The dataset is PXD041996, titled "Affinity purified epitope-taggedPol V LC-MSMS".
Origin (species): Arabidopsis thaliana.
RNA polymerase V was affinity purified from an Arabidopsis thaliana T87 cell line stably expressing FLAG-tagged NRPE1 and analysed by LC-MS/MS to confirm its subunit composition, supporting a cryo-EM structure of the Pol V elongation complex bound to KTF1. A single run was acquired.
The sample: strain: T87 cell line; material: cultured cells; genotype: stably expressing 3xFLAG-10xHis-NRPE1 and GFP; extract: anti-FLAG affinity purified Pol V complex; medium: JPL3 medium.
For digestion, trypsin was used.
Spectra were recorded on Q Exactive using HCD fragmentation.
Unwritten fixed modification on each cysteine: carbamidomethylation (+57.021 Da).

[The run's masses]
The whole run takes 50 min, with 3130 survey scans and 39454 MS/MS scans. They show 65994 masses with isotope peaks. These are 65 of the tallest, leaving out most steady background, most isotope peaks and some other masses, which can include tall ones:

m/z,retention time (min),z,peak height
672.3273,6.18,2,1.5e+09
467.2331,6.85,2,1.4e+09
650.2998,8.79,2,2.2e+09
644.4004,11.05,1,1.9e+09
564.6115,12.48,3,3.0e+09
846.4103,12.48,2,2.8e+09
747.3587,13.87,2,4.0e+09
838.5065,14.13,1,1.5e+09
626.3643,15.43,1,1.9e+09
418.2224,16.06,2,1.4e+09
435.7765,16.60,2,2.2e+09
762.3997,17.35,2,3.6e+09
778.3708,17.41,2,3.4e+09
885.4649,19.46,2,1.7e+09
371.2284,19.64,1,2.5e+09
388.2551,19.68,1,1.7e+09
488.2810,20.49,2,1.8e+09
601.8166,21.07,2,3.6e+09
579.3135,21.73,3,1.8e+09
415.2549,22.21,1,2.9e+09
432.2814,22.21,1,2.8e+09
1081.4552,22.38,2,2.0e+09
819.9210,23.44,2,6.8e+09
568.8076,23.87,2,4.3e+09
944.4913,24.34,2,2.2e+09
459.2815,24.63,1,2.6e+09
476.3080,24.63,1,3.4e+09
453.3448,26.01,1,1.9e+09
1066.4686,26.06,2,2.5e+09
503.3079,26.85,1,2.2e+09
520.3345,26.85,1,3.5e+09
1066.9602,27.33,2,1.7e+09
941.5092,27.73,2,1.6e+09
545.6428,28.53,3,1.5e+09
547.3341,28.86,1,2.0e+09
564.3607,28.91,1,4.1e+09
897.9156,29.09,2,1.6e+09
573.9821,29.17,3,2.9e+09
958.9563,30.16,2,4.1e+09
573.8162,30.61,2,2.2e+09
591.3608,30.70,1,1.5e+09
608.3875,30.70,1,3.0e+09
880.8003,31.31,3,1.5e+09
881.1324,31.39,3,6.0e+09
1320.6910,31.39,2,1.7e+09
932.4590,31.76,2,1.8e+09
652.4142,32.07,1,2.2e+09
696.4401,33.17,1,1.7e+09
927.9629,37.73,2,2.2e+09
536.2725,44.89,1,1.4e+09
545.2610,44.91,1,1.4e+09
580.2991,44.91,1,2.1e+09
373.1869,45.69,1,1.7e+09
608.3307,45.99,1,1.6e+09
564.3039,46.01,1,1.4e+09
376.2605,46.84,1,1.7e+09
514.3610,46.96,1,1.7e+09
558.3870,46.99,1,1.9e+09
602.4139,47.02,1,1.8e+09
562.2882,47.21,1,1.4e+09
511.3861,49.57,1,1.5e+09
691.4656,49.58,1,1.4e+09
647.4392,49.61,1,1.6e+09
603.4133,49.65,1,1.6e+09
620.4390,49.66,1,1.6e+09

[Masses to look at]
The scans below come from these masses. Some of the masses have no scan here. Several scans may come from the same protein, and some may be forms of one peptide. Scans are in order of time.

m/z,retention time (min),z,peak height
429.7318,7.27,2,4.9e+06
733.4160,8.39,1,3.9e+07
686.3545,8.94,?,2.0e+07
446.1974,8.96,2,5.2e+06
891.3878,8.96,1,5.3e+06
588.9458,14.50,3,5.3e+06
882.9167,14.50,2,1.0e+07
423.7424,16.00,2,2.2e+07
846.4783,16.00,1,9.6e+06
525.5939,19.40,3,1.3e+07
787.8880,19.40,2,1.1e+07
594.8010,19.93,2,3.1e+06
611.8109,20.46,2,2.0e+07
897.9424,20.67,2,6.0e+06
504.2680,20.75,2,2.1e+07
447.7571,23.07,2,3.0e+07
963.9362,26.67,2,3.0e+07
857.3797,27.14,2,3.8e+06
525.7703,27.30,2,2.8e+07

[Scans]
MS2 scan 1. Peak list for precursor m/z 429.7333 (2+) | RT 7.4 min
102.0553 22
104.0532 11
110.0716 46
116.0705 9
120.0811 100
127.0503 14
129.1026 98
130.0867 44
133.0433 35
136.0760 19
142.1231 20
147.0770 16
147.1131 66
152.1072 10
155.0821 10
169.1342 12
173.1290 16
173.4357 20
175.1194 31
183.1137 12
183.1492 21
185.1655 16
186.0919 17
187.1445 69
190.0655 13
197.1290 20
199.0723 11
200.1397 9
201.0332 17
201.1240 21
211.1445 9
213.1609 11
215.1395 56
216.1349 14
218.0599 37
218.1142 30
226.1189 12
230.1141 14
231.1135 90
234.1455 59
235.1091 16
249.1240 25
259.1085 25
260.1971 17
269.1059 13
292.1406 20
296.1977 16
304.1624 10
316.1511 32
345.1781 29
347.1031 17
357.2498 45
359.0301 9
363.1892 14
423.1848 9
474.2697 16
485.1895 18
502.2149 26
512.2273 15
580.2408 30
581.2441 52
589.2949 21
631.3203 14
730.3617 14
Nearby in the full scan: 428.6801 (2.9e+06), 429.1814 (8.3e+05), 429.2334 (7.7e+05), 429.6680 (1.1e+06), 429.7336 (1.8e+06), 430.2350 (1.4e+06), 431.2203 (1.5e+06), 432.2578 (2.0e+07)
Interpretation: KEEDPLK (0.90)
From: Exportin-2 (CAS, Q9ZPY7)
Fragment annotation:
Imm-E: 102.06
y1-H2O: 129.10
y1-NH3: 130.09
y1: 147.11
y2: 260.20
y3: 357.25
b4-NH3: 485.19
b4: 502.21
y6: 730.36

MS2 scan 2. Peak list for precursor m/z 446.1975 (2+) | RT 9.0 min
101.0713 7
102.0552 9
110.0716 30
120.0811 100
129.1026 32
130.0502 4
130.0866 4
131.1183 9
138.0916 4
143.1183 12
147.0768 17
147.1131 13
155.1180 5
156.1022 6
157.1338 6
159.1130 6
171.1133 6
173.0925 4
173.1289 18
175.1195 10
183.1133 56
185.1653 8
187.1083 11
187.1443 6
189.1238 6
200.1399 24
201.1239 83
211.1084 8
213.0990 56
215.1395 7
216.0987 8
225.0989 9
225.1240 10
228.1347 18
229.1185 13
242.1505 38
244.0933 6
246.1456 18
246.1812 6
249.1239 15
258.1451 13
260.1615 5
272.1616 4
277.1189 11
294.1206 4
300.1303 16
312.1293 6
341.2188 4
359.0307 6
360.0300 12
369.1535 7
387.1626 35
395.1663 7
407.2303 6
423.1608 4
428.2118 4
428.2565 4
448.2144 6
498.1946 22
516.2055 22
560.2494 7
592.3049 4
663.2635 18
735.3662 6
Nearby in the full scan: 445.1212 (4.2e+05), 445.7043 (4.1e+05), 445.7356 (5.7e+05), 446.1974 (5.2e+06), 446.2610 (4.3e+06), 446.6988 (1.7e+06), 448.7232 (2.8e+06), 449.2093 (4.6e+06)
Interpretation: EVFESSHG (0.99)
From: D-3-phosphoglycerate dehydrogenase 1, chloroplastic (PGDH1, O49485)
Fragment annotation:
a1: 102.06
Imm-H: 110.07
Imm-F: 120.08
a2: 201.12
b2-H2O: 211.11
y2: 213.10
int(SH): 225.10
b2: 229.12
int(FE-CO): 249.12
int(FE): 277.12
int(SSH-H2O): 294.12
y3: 300.13
int(SSH): 312.13
y4-H2O: 369.15
y4: 387.16
y5-H2O: 498.19
y5: 516.21

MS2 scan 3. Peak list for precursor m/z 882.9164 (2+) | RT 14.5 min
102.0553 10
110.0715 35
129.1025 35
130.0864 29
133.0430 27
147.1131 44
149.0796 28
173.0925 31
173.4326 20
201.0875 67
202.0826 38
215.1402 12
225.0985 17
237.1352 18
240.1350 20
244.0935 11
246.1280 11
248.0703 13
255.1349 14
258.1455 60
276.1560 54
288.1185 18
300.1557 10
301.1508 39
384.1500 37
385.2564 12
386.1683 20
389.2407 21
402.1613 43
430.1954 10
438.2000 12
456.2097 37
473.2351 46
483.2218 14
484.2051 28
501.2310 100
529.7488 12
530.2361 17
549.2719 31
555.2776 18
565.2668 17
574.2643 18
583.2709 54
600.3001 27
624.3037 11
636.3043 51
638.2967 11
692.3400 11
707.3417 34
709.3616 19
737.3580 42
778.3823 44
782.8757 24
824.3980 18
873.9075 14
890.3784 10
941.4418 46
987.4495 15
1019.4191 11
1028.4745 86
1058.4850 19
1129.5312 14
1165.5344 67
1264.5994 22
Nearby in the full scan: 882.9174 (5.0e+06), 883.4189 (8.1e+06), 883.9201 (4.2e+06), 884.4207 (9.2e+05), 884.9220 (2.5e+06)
Interpretation: AESNVVHSYAASCIEK (0.99)
From: Exportin-2 (CAS, Q9ZPY7)
Fragment annotation:
Imm-E: 102.06
Imm-H: 110.07
y1-H2O: 129.10
y1-NH3: 130.09
Imm-C(cam): 133.04
y1: 147.11
a2: 173.09
b2: 201.09
int(SN): 202.08
int(HS): 225.10
int(VH): 237.14
int(SC): 248.07
y2-H2O: 258.15
y2: 276.16
b3: 288.12
int(SNV): 301.15
b4-H2O: 384.15
y3: 389.24
b4: 402.16
int(ESNV): 430.20
a5: 473.24
b5-H2O: 483.22
b5-NH3: 484.21
b5: 501.23
b10^2: 529.75
y4: 549.27
b11^2: 565.27
y10-H2O^2: 574.26
y10^2: 583.27
b6: 600.30
y5: 636.30
y6: 707.34
a7: 709.36
b7: 737.36
y7: 778.38
y14^2: 782.88
b8: 824.40
precursor-H2O^2: 873.91
y8: 941.44
b9: 987.45
y9: 1028.47
b10: 1058.49
b11: 1129.53
y10: 1165.53
y11: 1264.60

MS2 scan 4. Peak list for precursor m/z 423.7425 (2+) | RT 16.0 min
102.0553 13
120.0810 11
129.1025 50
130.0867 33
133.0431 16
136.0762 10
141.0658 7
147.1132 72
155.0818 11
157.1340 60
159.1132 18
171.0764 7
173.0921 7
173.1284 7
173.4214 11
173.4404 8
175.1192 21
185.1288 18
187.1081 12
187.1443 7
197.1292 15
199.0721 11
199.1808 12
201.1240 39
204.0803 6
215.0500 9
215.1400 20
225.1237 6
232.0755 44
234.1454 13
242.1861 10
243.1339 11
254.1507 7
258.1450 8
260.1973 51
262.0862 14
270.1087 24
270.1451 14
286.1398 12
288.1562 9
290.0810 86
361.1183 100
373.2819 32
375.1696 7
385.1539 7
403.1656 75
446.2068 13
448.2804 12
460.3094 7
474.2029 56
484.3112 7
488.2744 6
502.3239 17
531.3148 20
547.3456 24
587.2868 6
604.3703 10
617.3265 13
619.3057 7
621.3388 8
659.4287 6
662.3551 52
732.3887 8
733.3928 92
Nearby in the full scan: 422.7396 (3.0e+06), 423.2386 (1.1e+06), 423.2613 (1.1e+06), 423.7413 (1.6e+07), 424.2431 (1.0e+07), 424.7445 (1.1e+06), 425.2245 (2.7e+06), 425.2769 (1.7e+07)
Interpretation: IACELLK (0.99)
From: Exportin-2 (CAS, Q9ZPY7)
Fragment annotation:
Imm-E: 102.06
y1-H2O: 129.10
y1-NH3: 130.09
Imm-C(cam): 133.04
y1: 147.11
a2: 157.13
b2: 185.13
y2-H2O: 242.19
y2: 260.20
int(ACE): 361.12
y3: 373.28
int(CEL-H2O): 385.15
int(CEL): 403.17
a4: 446.21
b4: 474.20
y4-H2O: 484.31
y4: 502.32
b5: 587.29
y5: 662.36
y6: 733.39

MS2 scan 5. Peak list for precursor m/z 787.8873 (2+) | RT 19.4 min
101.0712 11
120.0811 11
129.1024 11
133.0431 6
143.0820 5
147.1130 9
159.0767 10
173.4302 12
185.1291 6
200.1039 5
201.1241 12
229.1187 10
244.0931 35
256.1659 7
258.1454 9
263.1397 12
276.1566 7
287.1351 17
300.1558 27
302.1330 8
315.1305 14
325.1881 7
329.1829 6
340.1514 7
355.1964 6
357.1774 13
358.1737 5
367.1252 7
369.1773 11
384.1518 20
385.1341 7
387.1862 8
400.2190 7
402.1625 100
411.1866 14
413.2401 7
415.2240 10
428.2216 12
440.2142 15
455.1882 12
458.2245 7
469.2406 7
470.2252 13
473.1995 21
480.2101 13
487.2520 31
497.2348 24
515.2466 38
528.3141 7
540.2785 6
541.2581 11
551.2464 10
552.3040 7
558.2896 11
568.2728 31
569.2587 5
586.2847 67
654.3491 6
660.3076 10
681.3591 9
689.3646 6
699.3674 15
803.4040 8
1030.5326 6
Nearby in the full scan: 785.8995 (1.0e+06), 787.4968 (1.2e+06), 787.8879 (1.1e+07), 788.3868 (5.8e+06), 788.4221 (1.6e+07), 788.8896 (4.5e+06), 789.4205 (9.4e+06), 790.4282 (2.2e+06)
Interpretation: AAICENINHYIEK (0.90)
From: Exportin-2 (CAS, Q9ZPY7)
Fragment annotation:
y1-H2O: 129.10
Imm-C(cam): 133.04
b2: 143.08
y1: 147.11
b3: 256.17
y2-H2O: 258.15
y2: 276.16
y4: 552.30
y10^2: 660.31
y5: 689.36
y6: 803.40
y8: 1030.53

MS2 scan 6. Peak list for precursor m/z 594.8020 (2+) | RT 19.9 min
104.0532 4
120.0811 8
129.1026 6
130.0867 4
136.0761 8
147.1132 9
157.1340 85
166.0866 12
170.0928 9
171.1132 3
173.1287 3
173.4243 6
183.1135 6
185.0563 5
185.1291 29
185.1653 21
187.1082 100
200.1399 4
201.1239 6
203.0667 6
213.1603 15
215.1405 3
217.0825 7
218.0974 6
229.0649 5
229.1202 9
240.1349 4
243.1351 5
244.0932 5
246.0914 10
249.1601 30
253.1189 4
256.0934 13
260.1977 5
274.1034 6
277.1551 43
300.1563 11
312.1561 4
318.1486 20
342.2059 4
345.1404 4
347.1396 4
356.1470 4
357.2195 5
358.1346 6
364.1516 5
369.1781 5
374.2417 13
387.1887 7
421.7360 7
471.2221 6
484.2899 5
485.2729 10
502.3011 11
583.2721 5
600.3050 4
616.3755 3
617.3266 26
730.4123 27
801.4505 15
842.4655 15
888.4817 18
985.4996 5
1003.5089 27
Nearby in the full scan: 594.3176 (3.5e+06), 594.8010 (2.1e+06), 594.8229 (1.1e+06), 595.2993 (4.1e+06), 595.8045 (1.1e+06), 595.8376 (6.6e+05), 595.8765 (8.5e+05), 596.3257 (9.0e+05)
Interpretation: NMTPEELNIK (0.90)
From: D-3-phosphoglycerate dehydrogenase 1, chloroplastic (PGDH1, O49485)
Fragment annotation:
Imm-M: 104.05
y1-H2O: 129.10
y1-NH3: 130.09
y1: 147.11
a2: 218.10
b2-NH3: 229.06
b2: 246.09
y2: 260.20
b3: 347.14
y3: 374.24
y7^2: 421.74
y7: 842.47

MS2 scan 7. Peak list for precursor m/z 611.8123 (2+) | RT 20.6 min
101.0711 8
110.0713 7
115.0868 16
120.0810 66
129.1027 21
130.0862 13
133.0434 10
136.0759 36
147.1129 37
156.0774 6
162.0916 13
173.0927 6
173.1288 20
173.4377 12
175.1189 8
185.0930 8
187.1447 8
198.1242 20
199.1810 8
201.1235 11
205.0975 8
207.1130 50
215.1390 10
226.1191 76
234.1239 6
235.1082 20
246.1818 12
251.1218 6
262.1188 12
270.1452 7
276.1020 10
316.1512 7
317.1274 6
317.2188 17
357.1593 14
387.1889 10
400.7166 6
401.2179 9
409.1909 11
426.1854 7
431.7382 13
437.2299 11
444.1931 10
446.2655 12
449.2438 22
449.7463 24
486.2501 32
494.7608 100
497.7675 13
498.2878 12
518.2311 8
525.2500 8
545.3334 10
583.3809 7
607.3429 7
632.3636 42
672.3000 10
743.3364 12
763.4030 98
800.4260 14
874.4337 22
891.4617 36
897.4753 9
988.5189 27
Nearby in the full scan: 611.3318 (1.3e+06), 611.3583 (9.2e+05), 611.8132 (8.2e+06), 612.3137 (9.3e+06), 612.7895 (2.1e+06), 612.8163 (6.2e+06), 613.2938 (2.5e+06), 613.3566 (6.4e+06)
Interpretation: FSPQMSVEAVK (0.99)
From: Tubulin-folding cofactor B (TFCB, Q67Z52)
Fragment annotation:
Imm-Q: 101.07
Imm-F: 120.08
y1-H2O: 129.10
y1-NH3: 130.09
y1: 147.11
int(SP): 185.09
int(PQ-CO): 198.12
a2: 207.11
int(PQ): 226.12
b2: 235.11
y2: 246.18
int(SVE): 316.15
y3: 317.22
int(PQM): 357.16
int(SVEA): 387.19
y8-H2O^2: 437.23
int(SPQM): 444.19
y4: 446.27
y9-NH3^2: 486.25
y9^2: 494.76
y5: 545.33
y6: 632.36
int(PQMSVE): 672.30
y7: 763.40
y8-NH3: 874.43
y8: 891.46
y9: 988.52

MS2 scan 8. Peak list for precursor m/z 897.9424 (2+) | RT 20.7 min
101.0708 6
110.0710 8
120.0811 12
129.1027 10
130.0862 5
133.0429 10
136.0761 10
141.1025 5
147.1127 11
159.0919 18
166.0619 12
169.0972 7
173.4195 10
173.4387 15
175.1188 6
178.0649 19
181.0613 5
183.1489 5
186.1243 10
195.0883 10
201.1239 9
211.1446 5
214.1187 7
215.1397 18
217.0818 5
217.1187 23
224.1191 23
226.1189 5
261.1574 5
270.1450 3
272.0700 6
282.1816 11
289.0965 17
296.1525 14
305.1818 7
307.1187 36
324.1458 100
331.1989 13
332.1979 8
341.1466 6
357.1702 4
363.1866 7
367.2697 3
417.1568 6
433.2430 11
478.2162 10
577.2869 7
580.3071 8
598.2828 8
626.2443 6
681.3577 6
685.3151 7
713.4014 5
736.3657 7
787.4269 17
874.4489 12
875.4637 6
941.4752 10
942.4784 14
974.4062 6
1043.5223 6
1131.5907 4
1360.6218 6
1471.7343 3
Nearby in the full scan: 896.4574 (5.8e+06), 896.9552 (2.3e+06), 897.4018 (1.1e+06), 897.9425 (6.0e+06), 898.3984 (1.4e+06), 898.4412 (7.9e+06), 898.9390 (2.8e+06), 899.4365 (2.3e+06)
Interpretation: WHPAGDSGISPIVDSEK (0.99)
From: Exportin-2 (CAS, Q9ZPY7)
Fragment annotation:
Imm-H: 110.07
y1-H2O: 129.10
y1-NH3: 130.09
y1: 147.11
Imm-W: 159.09
int(PAG): 226.12
a2: 296.15
b2: 324.15
int(PAGD): 341.15
y3: 363.19
y4: 478.22
y5: 577.29
y15^2: 736.37
y7: 787.43
y8: 874.45
y11: 1131.59
y15: 1471.73

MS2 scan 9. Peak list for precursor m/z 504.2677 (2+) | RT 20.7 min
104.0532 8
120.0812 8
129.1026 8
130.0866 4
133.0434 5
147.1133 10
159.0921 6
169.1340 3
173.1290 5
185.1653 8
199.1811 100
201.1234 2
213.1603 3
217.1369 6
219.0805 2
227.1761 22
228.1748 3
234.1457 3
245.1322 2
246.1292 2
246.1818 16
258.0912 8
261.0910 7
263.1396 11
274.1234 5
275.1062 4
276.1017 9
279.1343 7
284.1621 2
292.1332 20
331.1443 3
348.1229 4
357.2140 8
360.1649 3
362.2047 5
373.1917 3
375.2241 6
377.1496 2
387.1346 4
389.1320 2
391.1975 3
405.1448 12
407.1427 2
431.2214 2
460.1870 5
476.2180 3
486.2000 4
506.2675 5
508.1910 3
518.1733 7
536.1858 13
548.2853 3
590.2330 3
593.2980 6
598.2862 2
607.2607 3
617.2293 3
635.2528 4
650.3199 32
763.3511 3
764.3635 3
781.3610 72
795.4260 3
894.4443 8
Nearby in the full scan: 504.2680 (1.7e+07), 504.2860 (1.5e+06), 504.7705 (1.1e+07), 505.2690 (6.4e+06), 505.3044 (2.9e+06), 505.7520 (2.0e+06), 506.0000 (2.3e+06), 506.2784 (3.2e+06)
Interpretation: LIMGSMEVK (0.99)
From: Exportin-2 (CAS, Q9ZPY7)
Fragment annotation:
Imm-M: 104.05
y1-H2O: 129.10
y1-NH3: 130.09
y1: 147.11
a2: 199.18
int(IM-CO): 217.14
int(SM): 219.08
b2: 227.18
int(IM): 245.13
y2: 246.18
int(MGS-H2O): 258.09
int(ME): 261.09
int(MGS): 276.10
int(SME): 348.12
y3-H2O: 357.21
y3: 375.22
int(GSME): 405.14
int(MGSM): 407.14
y4: 506.27
y5: 593.30
y6: 650.32
y7-H2O: 763.35
y7: 781.36
y8: 894.44

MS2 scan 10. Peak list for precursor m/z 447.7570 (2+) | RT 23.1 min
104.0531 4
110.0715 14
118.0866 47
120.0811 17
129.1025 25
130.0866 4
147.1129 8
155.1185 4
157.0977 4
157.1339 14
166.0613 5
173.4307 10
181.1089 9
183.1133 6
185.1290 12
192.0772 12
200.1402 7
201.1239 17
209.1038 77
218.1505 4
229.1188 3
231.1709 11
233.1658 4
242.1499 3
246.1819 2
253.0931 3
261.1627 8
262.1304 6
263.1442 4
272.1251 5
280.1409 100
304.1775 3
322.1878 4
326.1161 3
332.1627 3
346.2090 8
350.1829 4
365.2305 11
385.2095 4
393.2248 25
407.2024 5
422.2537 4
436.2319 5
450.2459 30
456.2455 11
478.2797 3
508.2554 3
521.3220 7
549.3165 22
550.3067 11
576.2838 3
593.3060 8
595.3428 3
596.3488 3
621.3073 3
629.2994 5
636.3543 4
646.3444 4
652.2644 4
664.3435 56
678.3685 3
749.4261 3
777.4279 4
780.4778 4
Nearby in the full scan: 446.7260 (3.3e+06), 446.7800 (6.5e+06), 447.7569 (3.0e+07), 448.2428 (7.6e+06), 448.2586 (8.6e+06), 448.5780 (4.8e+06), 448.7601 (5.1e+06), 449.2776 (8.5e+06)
Interpretation: AHAIGVDLV (0.99)
From: D-3-phosphoglycerate dehydrogenase 1, chloroplastic (PGDH1, O49485)
Fragment annotation:
Imm-H: 110.07
y1: 118.09
int(GV-CO): 129.10
int(GV): 157.10
int(AI-CO): 157.13
a2: 181.11
int(AI): 185.13
int(DL-CO): 201.12
b2: 209.10
int(DL): 229.12
y2: 231.17
int(AIG): 242.15
b3-H2O: 262.13
int(GVD): 272.13
b3: 280.14
int(HAI): 322.19
a4: 365.23
int(IGVD): 385.21
b4: 393.22
a5: 422.25
b5: 450.25
a6: 521.32
b6: 549.32
b7: 664.34
b8: 777.43

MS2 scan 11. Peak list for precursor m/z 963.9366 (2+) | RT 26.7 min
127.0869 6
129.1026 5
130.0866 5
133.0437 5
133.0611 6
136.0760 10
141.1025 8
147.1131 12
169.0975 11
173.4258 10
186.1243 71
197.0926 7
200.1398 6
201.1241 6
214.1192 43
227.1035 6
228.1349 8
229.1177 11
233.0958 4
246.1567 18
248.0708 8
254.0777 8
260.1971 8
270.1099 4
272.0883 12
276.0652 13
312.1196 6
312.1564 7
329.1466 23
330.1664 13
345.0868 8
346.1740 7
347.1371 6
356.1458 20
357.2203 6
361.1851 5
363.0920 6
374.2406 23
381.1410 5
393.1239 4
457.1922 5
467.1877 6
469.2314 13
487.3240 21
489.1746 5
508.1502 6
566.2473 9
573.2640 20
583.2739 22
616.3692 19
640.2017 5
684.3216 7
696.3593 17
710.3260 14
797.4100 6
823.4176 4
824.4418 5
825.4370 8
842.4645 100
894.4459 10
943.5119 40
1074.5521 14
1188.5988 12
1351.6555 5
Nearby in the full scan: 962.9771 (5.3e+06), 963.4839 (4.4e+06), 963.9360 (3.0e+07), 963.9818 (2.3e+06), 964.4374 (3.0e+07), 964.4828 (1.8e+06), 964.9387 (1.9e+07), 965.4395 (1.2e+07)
Against scan 6, this peptide measures about 738.27 Da heavier. Shared peaks include that scan's y1, y2, y3 and y7.
Interpretation: NVDCSYNMTPEELNIK (0.99)
From: D-3-phosphoglycerate dehydrogenase 1, chloroplastic (PGDH1, O49485)
Fragment annotation:
y1-H2O: 129.10
y1-NH3: 130.09
Imm-C(cam): 133.04
Imm-Y: 136.08
y1: 147.11
a2: 186.12
b2-NH3: 197.09
int(LN-CO): 200.14
b2: 214.12
int(PE): 227.10
int(LN): 228.13
int(MT): 233.10
int(CS): 248.07
y2: 260.20
int(DC): 276.07
b3-NH3: 312.12
b3: 329.15
int(NMT): 347.14
int(PEE): 356.15
y3: 374.24
int(TPEE): 457.19
int(PEEL): 469.23
y4: 487.32
b4: 489.17
int(PEELN): 583.27
y5: 616.37
int(PEELNI): 696.36
y7-NH3: 825.44
y7: 842.46
y8: 943.51
y9: 1074.55
y10: 1188.60
y11: 1351.66

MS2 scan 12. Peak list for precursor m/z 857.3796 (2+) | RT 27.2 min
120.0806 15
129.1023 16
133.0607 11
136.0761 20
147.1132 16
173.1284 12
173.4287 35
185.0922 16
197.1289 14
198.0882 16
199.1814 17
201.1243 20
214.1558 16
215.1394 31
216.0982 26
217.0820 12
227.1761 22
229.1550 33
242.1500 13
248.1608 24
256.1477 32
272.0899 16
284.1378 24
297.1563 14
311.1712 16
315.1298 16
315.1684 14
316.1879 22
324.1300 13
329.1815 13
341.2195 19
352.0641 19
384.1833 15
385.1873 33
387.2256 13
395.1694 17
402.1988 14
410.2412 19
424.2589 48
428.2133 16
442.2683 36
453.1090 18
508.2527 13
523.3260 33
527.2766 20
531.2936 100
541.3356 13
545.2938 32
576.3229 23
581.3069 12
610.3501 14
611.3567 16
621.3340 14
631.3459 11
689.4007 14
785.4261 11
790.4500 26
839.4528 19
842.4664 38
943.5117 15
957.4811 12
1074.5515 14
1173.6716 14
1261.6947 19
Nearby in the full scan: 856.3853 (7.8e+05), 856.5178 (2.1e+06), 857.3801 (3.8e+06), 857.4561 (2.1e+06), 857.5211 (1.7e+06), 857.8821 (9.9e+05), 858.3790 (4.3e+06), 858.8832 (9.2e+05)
Relative to scan 11, the neutral mass is about 213.11 Da lighter. Recurring here: that scan's y1, y7, y8 and y9.
Interpretation: DCSYNMTPEELNIK (0.80) or something else (0.20)
From: D-3-phosphoglycerate dehydrogenase 1, chloroplastic (PGDH1, O49485), if the peptide is right
Fragment annotation:
y1-H2O: 129.10
Imm-Y: 136.08
y1: 147.11
y7: 842.47
y8: 943.51
y9: 1074.55

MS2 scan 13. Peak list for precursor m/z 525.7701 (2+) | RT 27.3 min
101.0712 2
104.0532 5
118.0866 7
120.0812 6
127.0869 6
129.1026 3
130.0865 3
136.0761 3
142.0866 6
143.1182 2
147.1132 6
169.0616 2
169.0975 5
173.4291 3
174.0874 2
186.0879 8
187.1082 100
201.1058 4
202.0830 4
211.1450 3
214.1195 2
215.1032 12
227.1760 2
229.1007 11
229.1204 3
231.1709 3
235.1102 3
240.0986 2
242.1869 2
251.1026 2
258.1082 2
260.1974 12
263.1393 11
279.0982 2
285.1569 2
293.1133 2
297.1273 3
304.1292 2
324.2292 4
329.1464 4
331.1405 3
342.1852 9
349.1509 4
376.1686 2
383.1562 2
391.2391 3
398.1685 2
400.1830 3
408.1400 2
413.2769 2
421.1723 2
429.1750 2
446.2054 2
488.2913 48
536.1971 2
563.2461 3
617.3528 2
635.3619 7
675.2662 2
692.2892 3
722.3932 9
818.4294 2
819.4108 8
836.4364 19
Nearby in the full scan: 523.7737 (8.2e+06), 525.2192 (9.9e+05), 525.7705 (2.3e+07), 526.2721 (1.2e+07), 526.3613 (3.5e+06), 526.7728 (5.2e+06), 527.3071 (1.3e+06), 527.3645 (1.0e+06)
Interpretation: DVNSFPMLK (0.99)
From: Exportin-2 (CAS, Q9ZPY7)
Fragment annotation:
Imm-M: 104.05
Imm-F: 120.08
y1-H2O: 129.10
y1-NH3: 130.09
y1: 147.11
int(NS-CO): 174.09
a2: 187.11
int(PM-CO): 201.11
int(NS): 202.08
int(VN): 214.12
b2: 215.10
int(PM): 229.10
int(SF): 235.11
y2-H2O: 242.19
y2: 260.20
b3: 329.15
int(NSF-H2O): 331.14
int(PML): 342.19
int(NSF): 349.15
int(FPM): 376.17
y3: 391.24
b4-H2O: 398.17
int(NSFP): 446.21
y4: 488.29
b5: 563.25
y5: 635.36
y6: 722.39
y7-H2O: 818.43
y7-NH3: 819.41
y7: 836.44

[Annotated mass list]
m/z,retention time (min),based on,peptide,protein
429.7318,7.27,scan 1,KEEDPLK,CAS
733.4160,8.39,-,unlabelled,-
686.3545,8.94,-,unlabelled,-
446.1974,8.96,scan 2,EVFESSHG,PGDH1
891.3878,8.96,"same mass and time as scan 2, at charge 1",EVFESSHG,PGDH1
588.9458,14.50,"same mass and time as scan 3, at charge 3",AESNVVHSYAASCIEK,CAS
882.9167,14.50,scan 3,AESNVVHSYAASCIEK,CAS
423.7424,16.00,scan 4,IACELLK,CAS
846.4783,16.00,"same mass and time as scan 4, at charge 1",IACELLK,CAS
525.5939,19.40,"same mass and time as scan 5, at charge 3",AAICENINHYIEK,CAS
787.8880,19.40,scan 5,AAICENINHYIEK,CAS
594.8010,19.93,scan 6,NMTPEELNIK,PGDH1
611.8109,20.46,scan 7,FSPQMSVEAVK,TFCB
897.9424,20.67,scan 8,WHPAGDSGISPIVDSEK,CAS
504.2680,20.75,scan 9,LIMGSMEVK,CAS
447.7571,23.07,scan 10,AHAIGVDLV,PGDH1
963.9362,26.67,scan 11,NVDCSYNMTPEELNIK,PGDH1
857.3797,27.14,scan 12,DCSYNMTPEELNIK (uncertain),"PGDH1, if the peptide is right"
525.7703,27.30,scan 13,DVNSFPMLK,CAS

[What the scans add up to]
- Scans 1, 3, 4, 5, 8, 9 and 13: 7 peptides of Exportin-2 (CAS, Q9ZPY7). These scans cover residues 75-91, 277-289, 392-398, 477-485, 517-532, 834-842 and 914-920 of its 972 residues.
- Scans 2, 6, 10 and 11: 4 peptides of D-3-phosphoglycerate dehydrogenase 1, chloroplastic (PGDH1, O49485). These scans cover residues 83-98, 116-123 and 238-246 of its 603 residues. Scan 12 may belong here too.